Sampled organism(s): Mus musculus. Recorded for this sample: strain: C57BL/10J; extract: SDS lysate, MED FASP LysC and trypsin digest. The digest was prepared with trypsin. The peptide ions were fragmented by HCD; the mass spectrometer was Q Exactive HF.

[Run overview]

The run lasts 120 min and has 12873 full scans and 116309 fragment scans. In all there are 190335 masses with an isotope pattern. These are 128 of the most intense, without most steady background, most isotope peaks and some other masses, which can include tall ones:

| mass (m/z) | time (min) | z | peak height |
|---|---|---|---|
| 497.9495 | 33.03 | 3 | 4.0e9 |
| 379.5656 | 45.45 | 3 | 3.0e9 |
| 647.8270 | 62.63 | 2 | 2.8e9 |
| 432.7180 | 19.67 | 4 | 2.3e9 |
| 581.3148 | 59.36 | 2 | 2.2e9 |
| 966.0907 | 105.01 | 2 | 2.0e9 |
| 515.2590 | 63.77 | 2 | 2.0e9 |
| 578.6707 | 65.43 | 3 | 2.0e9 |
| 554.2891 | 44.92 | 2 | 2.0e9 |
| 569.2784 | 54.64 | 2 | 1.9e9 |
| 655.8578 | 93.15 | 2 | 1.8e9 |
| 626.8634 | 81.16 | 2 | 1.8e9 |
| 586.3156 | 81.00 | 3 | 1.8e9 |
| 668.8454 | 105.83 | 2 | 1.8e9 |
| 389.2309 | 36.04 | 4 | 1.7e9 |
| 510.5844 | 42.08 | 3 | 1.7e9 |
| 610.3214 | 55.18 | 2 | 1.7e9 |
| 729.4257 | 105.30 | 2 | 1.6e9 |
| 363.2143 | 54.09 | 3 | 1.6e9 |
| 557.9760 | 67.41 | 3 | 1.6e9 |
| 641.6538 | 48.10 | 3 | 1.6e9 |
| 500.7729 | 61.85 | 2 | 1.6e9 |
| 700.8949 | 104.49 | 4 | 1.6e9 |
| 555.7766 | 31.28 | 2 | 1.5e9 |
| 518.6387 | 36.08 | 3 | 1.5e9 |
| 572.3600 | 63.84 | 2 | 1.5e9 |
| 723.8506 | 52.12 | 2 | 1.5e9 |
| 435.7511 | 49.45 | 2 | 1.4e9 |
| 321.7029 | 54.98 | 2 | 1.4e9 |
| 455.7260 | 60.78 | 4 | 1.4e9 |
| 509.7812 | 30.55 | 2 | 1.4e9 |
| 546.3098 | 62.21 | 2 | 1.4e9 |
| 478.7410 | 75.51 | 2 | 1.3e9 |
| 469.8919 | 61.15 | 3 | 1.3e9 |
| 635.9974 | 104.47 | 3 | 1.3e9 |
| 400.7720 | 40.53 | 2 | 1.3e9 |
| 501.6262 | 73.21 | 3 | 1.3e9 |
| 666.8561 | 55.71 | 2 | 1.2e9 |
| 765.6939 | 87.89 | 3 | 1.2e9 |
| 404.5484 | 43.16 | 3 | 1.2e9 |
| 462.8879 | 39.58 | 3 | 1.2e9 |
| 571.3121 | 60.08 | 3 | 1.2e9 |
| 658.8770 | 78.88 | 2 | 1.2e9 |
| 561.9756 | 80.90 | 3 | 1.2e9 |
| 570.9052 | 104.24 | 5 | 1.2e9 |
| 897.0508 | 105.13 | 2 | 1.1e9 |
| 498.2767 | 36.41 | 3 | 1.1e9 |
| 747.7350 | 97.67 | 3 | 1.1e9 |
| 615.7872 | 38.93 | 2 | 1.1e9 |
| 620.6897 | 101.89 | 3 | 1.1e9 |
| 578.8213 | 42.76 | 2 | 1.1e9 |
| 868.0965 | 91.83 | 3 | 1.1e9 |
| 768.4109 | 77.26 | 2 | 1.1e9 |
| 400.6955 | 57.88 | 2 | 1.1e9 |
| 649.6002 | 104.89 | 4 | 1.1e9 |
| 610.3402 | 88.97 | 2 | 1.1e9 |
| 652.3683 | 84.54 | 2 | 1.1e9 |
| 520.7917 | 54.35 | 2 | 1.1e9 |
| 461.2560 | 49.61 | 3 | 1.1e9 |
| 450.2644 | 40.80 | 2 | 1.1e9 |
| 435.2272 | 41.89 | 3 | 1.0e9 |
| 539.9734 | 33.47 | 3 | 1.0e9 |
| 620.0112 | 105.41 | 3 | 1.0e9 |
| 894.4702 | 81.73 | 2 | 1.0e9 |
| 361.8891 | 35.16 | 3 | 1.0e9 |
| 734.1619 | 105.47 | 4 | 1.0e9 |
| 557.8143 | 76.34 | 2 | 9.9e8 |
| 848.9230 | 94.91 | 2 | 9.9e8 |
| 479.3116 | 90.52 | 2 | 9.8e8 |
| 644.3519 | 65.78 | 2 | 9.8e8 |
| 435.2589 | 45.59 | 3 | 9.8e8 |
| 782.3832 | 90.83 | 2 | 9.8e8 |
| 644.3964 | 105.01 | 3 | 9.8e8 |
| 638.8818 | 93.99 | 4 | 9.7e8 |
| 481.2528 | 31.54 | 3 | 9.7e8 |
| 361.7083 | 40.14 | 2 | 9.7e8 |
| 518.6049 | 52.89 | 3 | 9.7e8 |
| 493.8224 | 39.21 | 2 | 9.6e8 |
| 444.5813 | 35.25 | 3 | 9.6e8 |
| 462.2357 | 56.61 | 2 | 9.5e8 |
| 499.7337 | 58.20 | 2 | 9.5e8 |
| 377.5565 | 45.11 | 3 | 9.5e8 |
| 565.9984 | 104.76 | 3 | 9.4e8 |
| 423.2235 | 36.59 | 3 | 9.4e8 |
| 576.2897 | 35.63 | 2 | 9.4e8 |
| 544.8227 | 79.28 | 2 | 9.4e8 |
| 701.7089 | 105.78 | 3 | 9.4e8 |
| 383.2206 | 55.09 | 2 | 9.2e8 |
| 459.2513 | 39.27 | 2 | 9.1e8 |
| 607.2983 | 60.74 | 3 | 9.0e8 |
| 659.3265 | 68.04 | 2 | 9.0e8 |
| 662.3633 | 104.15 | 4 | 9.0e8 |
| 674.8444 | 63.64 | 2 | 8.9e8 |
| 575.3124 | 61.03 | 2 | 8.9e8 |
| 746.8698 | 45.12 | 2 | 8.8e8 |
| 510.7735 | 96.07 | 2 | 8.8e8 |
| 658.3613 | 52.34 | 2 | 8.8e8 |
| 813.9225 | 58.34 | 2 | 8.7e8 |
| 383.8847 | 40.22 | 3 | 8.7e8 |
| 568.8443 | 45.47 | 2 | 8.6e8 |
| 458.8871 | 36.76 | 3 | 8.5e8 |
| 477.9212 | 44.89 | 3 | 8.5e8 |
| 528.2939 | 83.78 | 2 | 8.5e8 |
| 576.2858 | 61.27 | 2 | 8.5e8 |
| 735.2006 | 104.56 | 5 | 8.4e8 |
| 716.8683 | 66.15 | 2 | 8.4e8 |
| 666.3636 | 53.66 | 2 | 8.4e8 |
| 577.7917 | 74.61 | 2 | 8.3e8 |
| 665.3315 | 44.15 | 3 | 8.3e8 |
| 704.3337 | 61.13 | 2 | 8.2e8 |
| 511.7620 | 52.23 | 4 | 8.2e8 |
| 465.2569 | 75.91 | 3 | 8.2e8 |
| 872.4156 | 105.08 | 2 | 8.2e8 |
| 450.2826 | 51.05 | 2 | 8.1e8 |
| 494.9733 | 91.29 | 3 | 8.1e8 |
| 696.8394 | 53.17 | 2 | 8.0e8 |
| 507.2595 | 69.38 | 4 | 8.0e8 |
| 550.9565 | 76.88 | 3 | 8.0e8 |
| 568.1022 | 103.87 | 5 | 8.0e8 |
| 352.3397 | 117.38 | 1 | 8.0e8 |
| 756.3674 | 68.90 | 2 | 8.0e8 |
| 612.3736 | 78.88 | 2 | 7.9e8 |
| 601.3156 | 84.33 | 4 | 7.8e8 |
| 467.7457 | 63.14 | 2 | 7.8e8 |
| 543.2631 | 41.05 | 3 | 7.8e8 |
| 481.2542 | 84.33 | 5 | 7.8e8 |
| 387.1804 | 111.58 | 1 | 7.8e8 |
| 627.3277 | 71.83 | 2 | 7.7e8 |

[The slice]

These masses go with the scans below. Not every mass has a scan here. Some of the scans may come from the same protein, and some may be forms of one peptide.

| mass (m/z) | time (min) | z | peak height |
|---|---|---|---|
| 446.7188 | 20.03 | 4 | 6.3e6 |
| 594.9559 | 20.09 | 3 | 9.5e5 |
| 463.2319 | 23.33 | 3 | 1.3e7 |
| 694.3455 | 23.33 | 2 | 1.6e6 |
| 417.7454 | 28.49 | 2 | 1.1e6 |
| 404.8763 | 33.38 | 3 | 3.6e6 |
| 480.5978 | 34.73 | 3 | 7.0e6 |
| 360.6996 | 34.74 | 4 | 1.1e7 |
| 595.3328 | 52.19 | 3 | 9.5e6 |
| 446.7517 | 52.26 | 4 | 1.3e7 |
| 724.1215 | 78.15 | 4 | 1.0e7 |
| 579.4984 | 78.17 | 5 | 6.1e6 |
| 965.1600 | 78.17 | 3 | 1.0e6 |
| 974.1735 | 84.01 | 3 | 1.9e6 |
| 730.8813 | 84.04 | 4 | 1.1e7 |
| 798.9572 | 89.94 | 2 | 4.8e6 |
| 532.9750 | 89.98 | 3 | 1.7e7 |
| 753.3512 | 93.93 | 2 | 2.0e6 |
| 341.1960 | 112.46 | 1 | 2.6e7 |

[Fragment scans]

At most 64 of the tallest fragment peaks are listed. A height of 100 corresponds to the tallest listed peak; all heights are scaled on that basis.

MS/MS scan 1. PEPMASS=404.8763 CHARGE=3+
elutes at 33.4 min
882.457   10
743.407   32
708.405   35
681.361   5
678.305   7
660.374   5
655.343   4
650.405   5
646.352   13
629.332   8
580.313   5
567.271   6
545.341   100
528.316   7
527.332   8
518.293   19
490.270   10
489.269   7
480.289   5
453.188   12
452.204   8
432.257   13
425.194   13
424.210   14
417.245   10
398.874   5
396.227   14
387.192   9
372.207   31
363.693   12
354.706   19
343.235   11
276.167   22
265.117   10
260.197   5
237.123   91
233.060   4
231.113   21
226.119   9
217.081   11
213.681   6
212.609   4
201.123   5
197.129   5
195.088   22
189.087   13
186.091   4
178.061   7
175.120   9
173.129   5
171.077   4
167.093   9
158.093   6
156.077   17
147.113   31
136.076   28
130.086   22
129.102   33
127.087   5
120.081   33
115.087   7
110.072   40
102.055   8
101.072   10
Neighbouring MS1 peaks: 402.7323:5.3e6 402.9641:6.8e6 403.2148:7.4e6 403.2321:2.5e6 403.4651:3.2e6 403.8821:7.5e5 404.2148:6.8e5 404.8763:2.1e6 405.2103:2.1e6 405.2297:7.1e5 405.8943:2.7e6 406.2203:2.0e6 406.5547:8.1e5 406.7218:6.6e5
Annotation:
110.07  imm H
120.08  imm F
743.41  y6
372.21  y6++
276.17  y2
518.29  y4
646.35  y5
363.69  y6-NH3++
453.19  b4-NH3
101.07  a1
175.12  y1
629.33  y5-NH3
102.06  imm E
452.20  b4-H2O
678.31  b6-NH3
567.27  b5
158.09  y1-NH3
398.87  prec-H2O+++
Suggested sequence: QFGHPQIETR - secure, 99%

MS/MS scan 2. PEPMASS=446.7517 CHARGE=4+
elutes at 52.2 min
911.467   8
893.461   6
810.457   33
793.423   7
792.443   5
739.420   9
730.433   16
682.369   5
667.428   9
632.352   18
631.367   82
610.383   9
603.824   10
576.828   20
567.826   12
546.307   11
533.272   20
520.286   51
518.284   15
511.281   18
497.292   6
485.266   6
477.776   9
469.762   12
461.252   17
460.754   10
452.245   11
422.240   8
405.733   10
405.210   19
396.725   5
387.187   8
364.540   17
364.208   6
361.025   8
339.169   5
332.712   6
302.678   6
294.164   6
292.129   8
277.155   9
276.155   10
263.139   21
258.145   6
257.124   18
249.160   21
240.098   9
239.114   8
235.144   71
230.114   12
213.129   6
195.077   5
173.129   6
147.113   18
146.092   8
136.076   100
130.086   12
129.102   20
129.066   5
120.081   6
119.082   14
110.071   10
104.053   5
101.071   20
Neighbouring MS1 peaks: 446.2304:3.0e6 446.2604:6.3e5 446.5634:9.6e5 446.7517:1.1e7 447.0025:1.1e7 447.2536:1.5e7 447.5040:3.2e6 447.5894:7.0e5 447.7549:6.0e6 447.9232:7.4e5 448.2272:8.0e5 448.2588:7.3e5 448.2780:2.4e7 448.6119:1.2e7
Annotation:
136.08  imm Y
520.29  y9++
810.46  y7
249.16  a2
576.83  y10++
533.27  b4
101.07  imm Q
129.10  y1-H2O
405.21  b3
511.28  y9-H2O++
147.11  y1
257.12  internal QQ
461.25  y8-NH3++
230.11  internal TQ
130.09  y1-NH3
469.76  y8++
567.83  y10-H2O++
405.73  y7++
460.75  y8-H2O++
110.07  imm H
277.16  b2
610.38  y5
739.42  y6
292.13  internal YQ
497.29  y4
396.73  y7-H2O++
792.44  y7-H2O
Suggested sequence: LYQQVLTQAELRGHK - secure, 99%

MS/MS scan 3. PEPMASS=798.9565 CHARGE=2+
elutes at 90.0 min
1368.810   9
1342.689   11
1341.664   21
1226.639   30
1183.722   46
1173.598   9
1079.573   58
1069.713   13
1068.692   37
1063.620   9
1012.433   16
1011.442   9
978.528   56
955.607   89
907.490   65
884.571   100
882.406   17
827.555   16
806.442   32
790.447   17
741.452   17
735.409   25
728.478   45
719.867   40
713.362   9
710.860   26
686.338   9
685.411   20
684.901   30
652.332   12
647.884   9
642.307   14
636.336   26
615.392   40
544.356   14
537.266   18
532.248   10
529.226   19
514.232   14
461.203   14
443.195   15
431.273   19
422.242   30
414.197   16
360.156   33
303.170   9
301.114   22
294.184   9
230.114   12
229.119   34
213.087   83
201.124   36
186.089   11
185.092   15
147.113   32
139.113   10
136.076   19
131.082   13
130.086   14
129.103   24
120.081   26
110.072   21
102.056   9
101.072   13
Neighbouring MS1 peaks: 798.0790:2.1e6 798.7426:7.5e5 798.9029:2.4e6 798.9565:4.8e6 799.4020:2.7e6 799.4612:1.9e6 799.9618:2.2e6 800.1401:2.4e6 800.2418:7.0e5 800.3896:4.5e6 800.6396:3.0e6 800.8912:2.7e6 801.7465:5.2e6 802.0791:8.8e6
Annotation:
884.57  y8
955.61  y9
1183.72  y11
728.48  y6
615.39  y5
1068.69  y10
201.12  a2
229.12  b2
147.11  y1
684.90  y13++
129.10  y1-H2O
301.11  internal GQD
529.23  b5
431.27  y3
790.45  prec-NH3++
741.45  y14++
414.20  b4
827.56  y7
130.09  y1-NH3
642.31  b6
544.36  y4
101.07  imm Q
186.09  internal GQ
647.88  y12-NH3++
1368.81  y13
Suggested sequence: DLGQDLAGVIAIQRK - secure, 99%
Another precursor seems to contribute: SAPDFTATAVVDGAFK, charge 2, m/z 798.90; its peaks: y2 294.18, y4 422.24, y5 537.27, y6 636.34, y7 735.41, y8 806.44, y9 907.49, y10 978.53, y11 1079.57, y12 1226.64, y13 1341.66

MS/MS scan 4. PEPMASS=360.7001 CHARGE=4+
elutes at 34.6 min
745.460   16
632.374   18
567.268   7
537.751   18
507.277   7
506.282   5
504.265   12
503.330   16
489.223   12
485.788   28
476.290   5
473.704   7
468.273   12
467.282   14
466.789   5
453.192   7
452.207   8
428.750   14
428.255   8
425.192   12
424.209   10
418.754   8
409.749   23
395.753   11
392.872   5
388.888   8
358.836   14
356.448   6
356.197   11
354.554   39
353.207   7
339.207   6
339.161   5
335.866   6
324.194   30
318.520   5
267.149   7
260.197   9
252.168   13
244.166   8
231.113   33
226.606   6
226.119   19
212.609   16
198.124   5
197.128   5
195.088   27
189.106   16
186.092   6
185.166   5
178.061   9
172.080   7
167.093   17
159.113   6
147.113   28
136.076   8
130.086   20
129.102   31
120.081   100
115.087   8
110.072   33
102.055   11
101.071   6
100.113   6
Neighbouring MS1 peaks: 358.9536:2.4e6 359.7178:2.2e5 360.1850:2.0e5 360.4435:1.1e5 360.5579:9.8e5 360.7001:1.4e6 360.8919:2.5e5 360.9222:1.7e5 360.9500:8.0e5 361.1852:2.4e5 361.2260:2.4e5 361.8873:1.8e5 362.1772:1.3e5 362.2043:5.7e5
Relative to scan 1, this peptide measures about 227.16 Da heavier. Recurring here: scan 1's b5. Moved by the same mass, divided by the ion's charge: scan 1's y2 to 503.33 (y4 here), y4 to 745.46 (y6 here), y6++ to 485.79 (y8++ here).
Annotation:
120.08  imm F
110.07  imm H
129.10  y1-H2O
324.19  y8+++
147.11  y1
485.79  y8++
195.09  internal GH
130.09  y1-NH3
226.12  internal PQ
632.37  y5
167.09  internal GH-CO
503.33  y4
745.46  y6
428.75  y7-NH3++
252.17  y4++
356.20  prec-H2O++++
102.06  imm E
428.26  y7-H2O++
388.89  y10+++
452.21  b4-H2O
453.19  b4-NH3
567.27  b5
356.45  prec-H2O++++ isotope
101.07  a1
226.61  b4-H2O++
198.12  internal PQ-CO
339.16  b6-H2O++
Suggested sequence: QFGHPQIETRVK - secure, 99%

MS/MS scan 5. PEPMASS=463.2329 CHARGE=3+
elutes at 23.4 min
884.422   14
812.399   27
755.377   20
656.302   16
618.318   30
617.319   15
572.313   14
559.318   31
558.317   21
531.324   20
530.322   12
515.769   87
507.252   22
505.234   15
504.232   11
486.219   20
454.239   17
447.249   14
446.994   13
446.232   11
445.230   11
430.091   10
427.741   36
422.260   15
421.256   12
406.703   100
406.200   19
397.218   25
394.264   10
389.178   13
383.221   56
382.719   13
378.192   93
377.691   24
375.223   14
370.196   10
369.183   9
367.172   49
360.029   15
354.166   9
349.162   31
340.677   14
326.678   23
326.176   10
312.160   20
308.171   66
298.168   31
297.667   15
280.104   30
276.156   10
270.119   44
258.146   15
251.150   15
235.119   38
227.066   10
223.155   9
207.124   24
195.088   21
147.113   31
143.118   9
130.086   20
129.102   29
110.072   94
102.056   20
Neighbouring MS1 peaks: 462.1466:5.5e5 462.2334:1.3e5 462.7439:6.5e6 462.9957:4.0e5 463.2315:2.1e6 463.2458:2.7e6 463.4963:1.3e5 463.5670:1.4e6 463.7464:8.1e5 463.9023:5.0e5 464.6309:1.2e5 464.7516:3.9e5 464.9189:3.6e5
Annotation:
515.77  y9++
147.11  y1
129.10  y1-H2O
507.25  y9-NH3++
130.09  y1-NH3
102.06  a1
258.15  y2-H2O
572.31  y10++
375.22  y3
276.16  y2
227.07  b2-H2O
Suggested sequence: EDIGQRQADVEK - probable, 90%

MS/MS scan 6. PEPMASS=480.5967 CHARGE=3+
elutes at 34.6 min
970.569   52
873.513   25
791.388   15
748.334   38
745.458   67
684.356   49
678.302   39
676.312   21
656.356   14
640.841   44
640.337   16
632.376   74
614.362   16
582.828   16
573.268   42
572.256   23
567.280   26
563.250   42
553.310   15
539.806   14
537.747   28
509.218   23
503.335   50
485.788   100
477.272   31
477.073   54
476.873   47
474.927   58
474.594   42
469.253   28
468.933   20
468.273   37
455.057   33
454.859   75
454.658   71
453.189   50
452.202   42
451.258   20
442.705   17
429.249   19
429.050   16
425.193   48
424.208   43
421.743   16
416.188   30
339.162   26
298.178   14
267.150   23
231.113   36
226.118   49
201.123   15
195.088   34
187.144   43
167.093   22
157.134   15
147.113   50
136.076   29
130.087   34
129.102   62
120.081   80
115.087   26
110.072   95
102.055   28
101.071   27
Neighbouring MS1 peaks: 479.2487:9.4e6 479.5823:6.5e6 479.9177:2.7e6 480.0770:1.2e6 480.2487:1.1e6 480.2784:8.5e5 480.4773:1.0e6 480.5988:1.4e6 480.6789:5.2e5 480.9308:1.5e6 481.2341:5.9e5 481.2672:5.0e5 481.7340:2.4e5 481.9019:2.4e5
The same neutral mass as scan 4, in a different charge state and at about the same time. Recurring here: that scan's y1, y4, y5, y6 and y8++.
Annotation:
485.79  y8++
110.07  imm H
120.08  imm F
632.38  y5
745.46  y6
129.10  y1-H2O
474.93  prec-NH3+++
970.57  y8
503.34  y4
453.19  b4-NH3
147.11  y1
226.12  internal PQ
452.20  b4-H2O
474.59  prec-H2O+++
678.30  b6-NH3
195.09  internal GH
130.09  y1-NH3
477.27  y8-NH3++
102.06  imm E
101.07  a1
339.16  b6-H2O++
873.51  y7
167.09  internal GH-CO
582.83  y10++
614.36  y5-H2O
791.39  b7-NH3
656.36  y11++
Suggested sequence: QFGHPQIETRVK - secure, 99%

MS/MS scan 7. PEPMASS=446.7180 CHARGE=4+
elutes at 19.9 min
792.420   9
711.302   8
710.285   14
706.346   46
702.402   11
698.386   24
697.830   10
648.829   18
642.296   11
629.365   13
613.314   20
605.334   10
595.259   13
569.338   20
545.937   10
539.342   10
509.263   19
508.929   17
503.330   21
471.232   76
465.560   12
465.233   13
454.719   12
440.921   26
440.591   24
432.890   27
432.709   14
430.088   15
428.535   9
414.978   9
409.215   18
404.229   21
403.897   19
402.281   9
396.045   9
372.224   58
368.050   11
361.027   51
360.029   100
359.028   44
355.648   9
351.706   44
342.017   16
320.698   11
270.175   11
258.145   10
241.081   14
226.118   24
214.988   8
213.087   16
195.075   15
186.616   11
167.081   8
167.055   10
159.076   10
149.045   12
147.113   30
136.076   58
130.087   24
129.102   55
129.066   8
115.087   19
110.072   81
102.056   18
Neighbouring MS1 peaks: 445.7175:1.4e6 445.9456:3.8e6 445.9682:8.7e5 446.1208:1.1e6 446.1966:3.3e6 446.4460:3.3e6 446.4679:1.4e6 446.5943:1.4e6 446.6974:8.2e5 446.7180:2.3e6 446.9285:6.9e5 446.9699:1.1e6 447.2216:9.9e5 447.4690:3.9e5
Annotation:
110.07  imm H
471.23  y11+++
136.08  imm Y
129.10  y1-H2O
706.35  y11++
351.71  y5++
147.11  y1
432.89  y10+++
130.09  y1-NH3
613.31  y9++
509.26  y12+++ isotope
102.06  a1
648.83  y10++
409.22  y6++
508.93  y12+++
241.08  b2-H2O
270.18  y4++
702.40  y5
539.34  y4
697.83  y11-NH3++
402.28  y3
Suggested sequence: EEIDAHRDDYHRVK isolated at M+1 - secure, 99%

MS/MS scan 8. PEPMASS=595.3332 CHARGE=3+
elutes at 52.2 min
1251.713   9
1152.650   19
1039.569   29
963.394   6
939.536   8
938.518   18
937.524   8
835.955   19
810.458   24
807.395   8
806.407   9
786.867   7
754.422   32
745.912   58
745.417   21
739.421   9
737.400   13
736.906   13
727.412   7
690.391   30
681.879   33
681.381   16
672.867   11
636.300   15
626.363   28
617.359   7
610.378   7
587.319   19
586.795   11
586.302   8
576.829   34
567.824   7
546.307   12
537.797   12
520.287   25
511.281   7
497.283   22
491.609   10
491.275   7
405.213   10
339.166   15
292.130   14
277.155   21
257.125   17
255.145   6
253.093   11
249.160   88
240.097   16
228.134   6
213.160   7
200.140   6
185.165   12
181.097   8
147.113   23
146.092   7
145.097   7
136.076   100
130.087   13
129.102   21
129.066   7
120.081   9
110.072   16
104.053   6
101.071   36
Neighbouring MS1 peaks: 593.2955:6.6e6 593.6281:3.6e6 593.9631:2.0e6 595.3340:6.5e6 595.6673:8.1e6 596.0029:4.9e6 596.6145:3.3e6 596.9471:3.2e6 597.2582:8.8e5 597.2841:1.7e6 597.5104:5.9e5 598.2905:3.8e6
Same neutral mass as scan 2, in a different charge state and at about the same time. Recurring here: scan 2's b2, b3, y1, y5, y6, y7, y9++ and y10++.
Annotation:
136.08  imm Y
249.16  a2
745.91  y13-NH3++
101.07  imm Q
576.83  y10++
681.88  y12-NH3++
754.42  y13++
690.39  y12++
1039.57  y9
626.36  y11++
520.29  y9++
810.46  y7
147.11  y1
277.16  b2
129.10  y1-H2O
745.42  b6
835.96  y14++
1152.65  y10
938.52  y8
257.13  internal QQ
681.38  y12-H2O++
110.07  imm H
292.13  internal YQ
130.09  y1-NH3
185.17  internal VL-CO
405.21  b3
739.42  y6
1251.71  y11
610.38  y5
617.36  y11-H2O++
567.82  y10-H2O++
213.16  internal VL
727.41  b6-H2O
511.28  y9-H2O++
228.13  internal QV
200.14  internal QV-CO
Suggested sequence: LYQQVLTQAELRGHK - secure, 99%

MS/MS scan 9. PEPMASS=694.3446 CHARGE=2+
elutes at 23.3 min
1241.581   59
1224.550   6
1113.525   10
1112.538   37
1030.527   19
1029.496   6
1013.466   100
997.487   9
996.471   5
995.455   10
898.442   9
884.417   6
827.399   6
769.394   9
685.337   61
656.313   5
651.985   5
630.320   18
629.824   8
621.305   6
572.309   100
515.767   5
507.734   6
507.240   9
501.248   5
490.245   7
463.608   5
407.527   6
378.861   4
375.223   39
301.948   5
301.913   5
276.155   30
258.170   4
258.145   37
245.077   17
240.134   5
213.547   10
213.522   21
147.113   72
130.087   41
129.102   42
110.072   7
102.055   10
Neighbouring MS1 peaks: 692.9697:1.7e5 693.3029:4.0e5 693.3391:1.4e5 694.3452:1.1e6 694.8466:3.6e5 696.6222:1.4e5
Same neutral mass as scan 5, in a different charge state and at about the same time. Shared peaks include scan 5's y1, y2, y3, y9++ and y10++.
Annotation:
1013.47  b9
572.31  y10++
147.11  y1
685.34  prec-H2O++
1241.58  b11
129.10  y1-H2O
130.09  y1-NH3
375.22  y3
258.15  y2-H2O
1112.54  b10
276.16  y2
1030.53  y9
245.08  b2
995.46  b9-H2O
102.06  a1
507.24  b9++
898.44  b8
629.82  y11++
490.25  y4
1224.55  b11-NH3
621.31  y11-NH3++
827.40  b7
515.77  y9++
Suggested sequence: EDIGQRQADVEK - secure, 99%

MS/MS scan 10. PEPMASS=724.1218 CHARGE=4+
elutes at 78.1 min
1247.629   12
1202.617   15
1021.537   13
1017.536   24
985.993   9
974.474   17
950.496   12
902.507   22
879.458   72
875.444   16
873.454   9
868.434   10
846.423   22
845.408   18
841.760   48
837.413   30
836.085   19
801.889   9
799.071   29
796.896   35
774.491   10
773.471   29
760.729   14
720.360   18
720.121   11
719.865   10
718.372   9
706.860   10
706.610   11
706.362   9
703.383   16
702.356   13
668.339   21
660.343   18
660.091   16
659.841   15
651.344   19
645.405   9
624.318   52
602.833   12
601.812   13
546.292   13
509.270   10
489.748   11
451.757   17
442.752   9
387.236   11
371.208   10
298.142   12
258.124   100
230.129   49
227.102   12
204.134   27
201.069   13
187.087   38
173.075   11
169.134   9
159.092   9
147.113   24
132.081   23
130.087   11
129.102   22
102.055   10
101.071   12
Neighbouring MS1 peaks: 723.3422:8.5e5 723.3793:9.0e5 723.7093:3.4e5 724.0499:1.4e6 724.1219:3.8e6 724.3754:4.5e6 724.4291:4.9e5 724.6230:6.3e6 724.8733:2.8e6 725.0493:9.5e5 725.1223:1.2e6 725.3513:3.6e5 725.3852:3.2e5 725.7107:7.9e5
Annotation:
258.12  b2
879.46  y25+++
230.13  a2
841.76  y24+++
796.90  b14++
799.07  y23+++
773.47  y8
204.13  y2
147.11  y1
1017.54  y10
846.42  b15++
902.51  y9
129.10  y1-H2O
651.34  y13++
845.41  y17++
660.34  y25++++ 2nd isotope
451.76  y9++
660.09  y25++++ isotope
1202.62  y12
659.84  y25++++
760.73  y22+++
601.81  y12++
546.29  b9++
101.07  imm Q
602.83  b10++
130.09  y1-NH3
387.24  y8++
720.12  prec-NH3++++ isotope
489.75  b8++
706.61  y26++++ isotope
509.27  y10++
371.21  b3
102.06  imm E
719.87  prec-NH3++++
706.86  y26++++ 2nd isotope
801.89  y16++
159.09  imm W
645.41  y6
706.36  y26++++
442.75  y9-H2O++
Suggested sequence: AWLQDAHRLLSGEDVGQDEGATRALGK - secure, 99%

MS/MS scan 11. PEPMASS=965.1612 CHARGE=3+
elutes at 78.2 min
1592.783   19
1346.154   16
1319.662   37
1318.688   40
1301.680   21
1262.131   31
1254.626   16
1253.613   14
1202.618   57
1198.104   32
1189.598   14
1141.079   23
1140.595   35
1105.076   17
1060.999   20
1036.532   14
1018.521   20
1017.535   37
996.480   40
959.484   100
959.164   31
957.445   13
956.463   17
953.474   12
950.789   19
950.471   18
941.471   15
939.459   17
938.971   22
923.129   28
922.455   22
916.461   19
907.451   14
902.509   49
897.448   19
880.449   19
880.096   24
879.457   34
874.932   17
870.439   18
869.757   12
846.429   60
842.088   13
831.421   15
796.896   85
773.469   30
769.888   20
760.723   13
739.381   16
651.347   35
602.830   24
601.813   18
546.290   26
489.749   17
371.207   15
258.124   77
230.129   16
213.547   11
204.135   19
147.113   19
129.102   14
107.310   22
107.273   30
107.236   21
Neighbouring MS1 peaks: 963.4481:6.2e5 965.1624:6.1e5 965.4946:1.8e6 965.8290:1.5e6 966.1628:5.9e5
Same neutral mass as scan 10, in a different charge state and at about the same time. Shared peaks include that scan's y2, y8, y9, y10, y12, y12++, y13++ and y25+++.
Annotation:
959.48  prec-NH3+++
796.90  b14++
258.12  b2
846.43  b15++
1202.62  y12
902.51  y9
996.48  b18++
1318.69  y25++
1017.54  y10
651.35  y13++
1140.60  y22++
879.46  y25+++
1198.10  y23++
1262.13  y24++
959.16  prec-H2O+++
773.47  y8
546.29  b9++
602.83  b10++
938.97  b17++
1301.68  y13
1061.00  b19++
147.11  y1
1592.78  b14
204.14  y2
601.81  y12++
489.75  b8++
1105.08  y21++
874.93  b16++
230.13  a2
739.38  b13++
371.21  b3
1253.61  b23++
129.10  y1-H2O
1189.60  y23-NH3++
1036.53  y20++
Suggested sequence: AWLQDAHRLLSGEDVGQDEGATRALGK - secure, 99%

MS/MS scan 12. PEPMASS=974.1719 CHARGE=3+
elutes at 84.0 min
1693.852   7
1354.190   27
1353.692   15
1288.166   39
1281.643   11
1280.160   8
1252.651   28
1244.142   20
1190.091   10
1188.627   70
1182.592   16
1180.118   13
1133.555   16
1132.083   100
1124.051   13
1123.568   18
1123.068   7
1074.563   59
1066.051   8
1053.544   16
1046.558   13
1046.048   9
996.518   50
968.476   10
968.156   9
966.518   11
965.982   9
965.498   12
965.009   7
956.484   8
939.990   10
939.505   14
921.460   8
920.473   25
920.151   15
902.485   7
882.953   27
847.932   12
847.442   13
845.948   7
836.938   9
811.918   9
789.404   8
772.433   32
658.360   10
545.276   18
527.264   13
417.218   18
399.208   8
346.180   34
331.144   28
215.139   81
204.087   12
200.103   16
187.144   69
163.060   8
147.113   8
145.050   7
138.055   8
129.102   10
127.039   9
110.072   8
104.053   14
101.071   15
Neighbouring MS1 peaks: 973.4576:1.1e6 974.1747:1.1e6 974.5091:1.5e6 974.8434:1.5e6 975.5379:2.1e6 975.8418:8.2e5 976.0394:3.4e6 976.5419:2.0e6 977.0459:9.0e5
Annotation:
1132.08  y22++
215.14  b2
1188.63  y23++
187.14  a2
1074.56  y21++
996.52  y19++
1288.17  y25++
346.18  b3
772.43  y7
331.14  internal MAQ
1252.65  y24++
1354.19  y26++ isotope
882.95  y17++
1244.14  y24-NH3++
545.28  b5
1123.57  b22++
417.22  b4
1053.54  y10
1182.59  y11
200.10  internal AQ
101.07  imm Q
1353.69  y26++
939.51  y18++
104.05  imm M
1046.56  y20++ isotope
527.26  b5-H2O
847.44  y16++
1180.12  y23-NH3++
966.52  y9
1281.64  y12
129.10  y1-H2O
658.36  b6
1046.05  y20++
811.92  y15++
147.11  y1
110.07  imm H
399.21  b4-H2O
1123.07  y22-H2O++
1693.85  y16
Suggested sequence: TLMAQIDGVNLAANNLVESGHPRSGEVK - secure, 99%

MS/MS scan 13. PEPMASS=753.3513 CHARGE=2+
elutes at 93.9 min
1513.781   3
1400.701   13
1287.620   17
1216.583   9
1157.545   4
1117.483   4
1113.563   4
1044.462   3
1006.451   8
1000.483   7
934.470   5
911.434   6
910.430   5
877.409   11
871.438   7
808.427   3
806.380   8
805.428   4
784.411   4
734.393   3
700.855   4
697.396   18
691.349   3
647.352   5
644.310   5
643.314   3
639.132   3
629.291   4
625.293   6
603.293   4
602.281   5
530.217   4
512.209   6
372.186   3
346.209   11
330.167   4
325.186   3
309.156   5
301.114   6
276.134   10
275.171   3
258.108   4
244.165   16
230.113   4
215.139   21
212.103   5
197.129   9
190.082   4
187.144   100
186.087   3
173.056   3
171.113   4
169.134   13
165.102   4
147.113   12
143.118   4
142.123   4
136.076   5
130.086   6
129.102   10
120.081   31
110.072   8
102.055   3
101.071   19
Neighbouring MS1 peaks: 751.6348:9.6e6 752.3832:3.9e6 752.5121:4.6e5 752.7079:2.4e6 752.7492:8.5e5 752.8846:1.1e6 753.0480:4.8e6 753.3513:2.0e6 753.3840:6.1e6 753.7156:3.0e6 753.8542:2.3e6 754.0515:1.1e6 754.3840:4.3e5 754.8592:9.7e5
Annotation:
120.08  imm F
101.07  imm Q
147.11  y1
346.21  y3
877.41  y8
129.10  y1-H2O
197.13  a2
806.38  y7
1006.45  y9
130.09  y1-NH3
1117.48  y10-NH3
629.29  b5
691.35  y6
275.17  y2
102.06  imm E
Suggested sequence: [-17.0265]-QIFQEADDMVAQK - secure, 99%

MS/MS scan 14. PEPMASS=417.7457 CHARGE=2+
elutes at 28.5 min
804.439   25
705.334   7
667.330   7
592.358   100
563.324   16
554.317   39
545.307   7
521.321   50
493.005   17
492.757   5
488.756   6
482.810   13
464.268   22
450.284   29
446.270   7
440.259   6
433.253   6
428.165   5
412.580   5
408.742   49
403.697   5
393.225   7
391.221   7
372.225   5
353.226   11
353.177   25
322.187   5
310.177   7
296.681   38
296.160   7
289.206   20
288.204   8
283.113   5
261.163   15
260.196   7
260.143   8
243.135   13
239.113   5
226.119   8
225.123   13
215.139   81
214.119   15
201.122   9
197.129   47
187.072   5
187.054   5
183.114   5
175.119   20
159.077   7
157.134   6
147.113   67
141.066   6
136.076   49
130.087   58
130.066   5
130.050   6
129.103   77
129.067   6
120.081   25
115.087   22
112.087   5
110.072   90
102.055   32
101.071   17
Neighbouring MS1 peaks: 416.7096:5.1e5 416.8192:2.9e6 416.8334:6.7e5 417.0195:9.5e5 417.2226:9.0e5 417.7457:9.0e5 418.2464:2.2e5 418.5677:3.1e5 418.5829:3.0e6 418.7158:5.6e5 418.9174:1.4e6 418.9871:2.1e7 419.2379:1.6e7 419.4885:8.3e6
Annotation:
592.36  y5
215.14  a2
129.10  y1-H2O
147.11  y1
130.09  y1-NH3
521.32  y4
408.74  prec-H2O++
296.68  y5++
102.06  a1
450.28  y3
120.08  imm F
261.16  y4++
243.14  b2
225.12  b2-H2O
353.23  y6++
296.16  b3-H2O
433.25  y3-NH3
112.09  imm R-NH3
Suggested sequence: ELAAFRK - probable, 85% or none of these - outside chance, 15%

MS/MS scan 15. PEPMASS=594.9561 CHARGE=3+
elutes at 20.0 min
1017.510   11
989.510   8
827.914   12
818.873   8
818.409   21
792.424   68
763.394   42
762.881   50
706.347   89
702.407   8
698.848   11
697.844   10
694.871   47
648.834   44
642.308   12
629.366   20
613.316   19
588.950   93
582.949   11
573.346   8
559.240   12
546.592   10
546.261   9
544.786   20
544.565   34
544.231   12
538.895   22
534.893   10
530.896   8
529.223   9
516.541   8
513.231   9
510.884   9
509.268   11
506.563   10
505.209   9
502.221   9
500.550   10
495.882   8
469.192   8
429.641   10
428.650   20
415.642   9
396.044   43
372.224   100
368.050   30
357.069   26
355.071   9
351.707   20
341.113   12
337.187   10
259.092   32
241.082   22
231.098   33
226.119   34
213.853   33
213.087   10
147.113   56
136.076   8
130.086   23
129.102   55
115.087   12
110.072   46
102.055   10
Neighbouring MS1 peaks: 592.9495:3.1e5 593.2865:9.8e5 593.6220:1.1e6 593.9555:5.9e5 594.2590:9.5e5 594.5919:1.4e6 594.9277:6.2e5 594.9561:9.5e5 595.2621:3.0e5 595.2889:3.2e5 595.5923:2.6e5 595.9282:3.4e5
Annotation:
588.95  prec-H2O+++
706.35  y11++
147.11  y1
129.10  y1-H2O
762.88  y12++
110.07  imm H
648.83  y10++
231.10  a2
259.09  b2
130.09  y1-NH3
241.08  b2-H2O
818.41  y13-H2O++
544.79  y8++
351.71  y5++
613.32  y9++
102.06  a1
136.08  imm Y
469.19  b4-H2O
702.41  y5
818.87  b13++
Suggested sequence: EEIDAHRDDYHRVK - secure, 99%

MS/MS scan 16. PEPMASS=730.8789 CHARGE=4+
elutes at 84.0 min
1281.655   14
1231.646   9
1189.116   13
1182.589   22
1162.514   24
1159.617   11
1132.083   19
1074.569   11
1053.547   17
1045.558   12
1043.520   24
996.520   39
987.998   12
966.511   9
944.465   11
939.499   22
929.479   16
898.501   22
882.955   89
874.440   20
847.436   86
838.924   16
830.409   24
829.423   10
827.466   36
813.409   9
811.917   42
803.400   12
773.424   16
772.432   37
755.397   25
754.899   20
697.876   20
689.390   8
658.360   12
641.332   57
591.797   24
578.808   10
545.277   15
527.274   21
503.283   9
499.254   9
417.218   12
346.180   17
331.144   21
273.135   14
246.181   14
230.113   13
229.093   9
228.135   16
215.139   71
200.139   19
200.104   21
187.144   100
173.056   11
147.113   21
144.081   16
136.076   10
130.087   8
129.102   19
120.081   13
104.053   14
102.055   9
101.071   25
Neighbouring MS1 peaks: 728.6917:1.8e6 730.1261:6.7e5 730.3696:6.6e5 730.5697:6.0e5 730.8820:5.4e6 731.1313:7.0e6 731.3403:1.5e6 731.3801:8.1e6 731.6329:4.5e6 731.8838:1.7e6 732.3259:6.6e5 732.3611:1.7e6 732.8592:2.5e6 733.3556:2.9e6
The same neutral mass as scan 12, in a different charge state and at about the same time. Recurring here: that scan's y12, y15++, y16++, y17++, y18++, y19++, y21++ and y22++.
Annotation:
187.14  a2
882.96  y17++
847.44  y16++
215.14  b2
641.33  y12++
811.92  y15++
996.52  y19++
772.43  y7
755.40  y14++ isotope
101.07  imm Q
830.41  b8
591.80  y11++
1043.52  b10
939.50  y18++
1182.59  y11
331.14  internal MAQ
527.27  y10++
147.11  y1
200.10  internal AQ
874.44  y17-NH3++
697.88  y13++
754.90  y14++
200.14  internal NL-CO
129.10  y1-H2O
1132.08  y22++
1053.55  y10
346.18  b3
228.14  internal NL
929.48  b9
838.92  y16-NH3++
545.28  b5
104.05  imm M
1281.66  y12
246.18  y2
417.22  b4
988.00  y19-NH3++
803.40  y15-NH3++
658.36  b6
1074.57  y21++
173.06  internal DG
966.51  y9
102.06  imm E
229.09  internal NN
130.09  y1-NH3
Suggested sequence: TLMAQIDGVNLAANNLVESGHPRSGEVK - secure, 99%

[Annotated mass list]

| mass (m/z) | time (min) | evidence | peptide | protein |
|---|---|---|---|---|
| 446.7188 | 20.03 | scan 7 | EEIDAHRDDYHRVK isolated at M+1 | Sptb |
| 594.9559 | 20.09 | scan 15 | EEIDAHRDDYHRVK | Sptb |
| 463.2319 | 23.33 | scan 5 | EDIGQRQADVEK | Sptb |
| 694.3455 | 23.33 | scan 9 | EDIGQRQADVEK | Sptb |
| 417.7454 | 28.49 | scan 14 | ELAAFRK | Sptb |
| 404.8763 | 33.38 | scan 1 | QFGHPQIETR | Sptb |
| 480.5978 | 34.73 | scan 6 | QFGHPQIETRVK | Sptb |
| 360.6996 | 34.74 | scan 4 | QFGHPQIETRVK | Sptb |
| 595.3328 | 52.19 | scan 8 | LYQQVLTQAELRGHK | Sptb |
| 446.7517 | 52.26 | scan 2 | LYQQVLTQAELRGHK | Sptb |
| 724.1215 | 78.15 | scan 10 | AWLQDAHRLLSGEDVGQDEGATRALGK | Sptb |
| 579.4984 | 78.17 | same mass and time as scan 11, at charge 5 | AWLQDAHRLLSGEDVGQDEGATRALGK | Sptb |
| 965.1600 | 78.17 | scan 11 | AWLQDAHRLLSGEDVGQDEGATRALGK | Sptb |
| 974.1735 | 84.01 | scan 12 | TLMAQIDGVNLAANNLVESGHPRSGEVK | Sptb |
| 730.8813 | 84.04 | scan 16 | TLMAQIDGVNLAANNLVESGHPRSGEVK | Sptb |
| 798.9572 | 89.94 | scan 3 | DLGQDLAGVIAIQRK | Sptb |
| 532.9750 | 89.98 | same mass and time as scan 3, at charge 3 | DLGQDLAGVIAIQRK | Sptb |
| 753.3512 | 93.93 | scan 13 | [-17.0265]-QIFQEADDMVAQK | Sptb |
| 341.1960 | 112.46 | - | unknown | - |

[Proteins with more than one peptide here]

- Scans 1, 2, 3, 4, 5, 6, 7, 8, 9, 10, 11, 12, 13, 14, 15 and 16: 10 peptides of Spectrin beta chain, erythrocytic (Sptb, P15508). These scans cover residues 687-711, 722-728, 749-775, 821-835, 891-918, 974-988, 1022-1033 and 1100-1113 of its 2128 residues.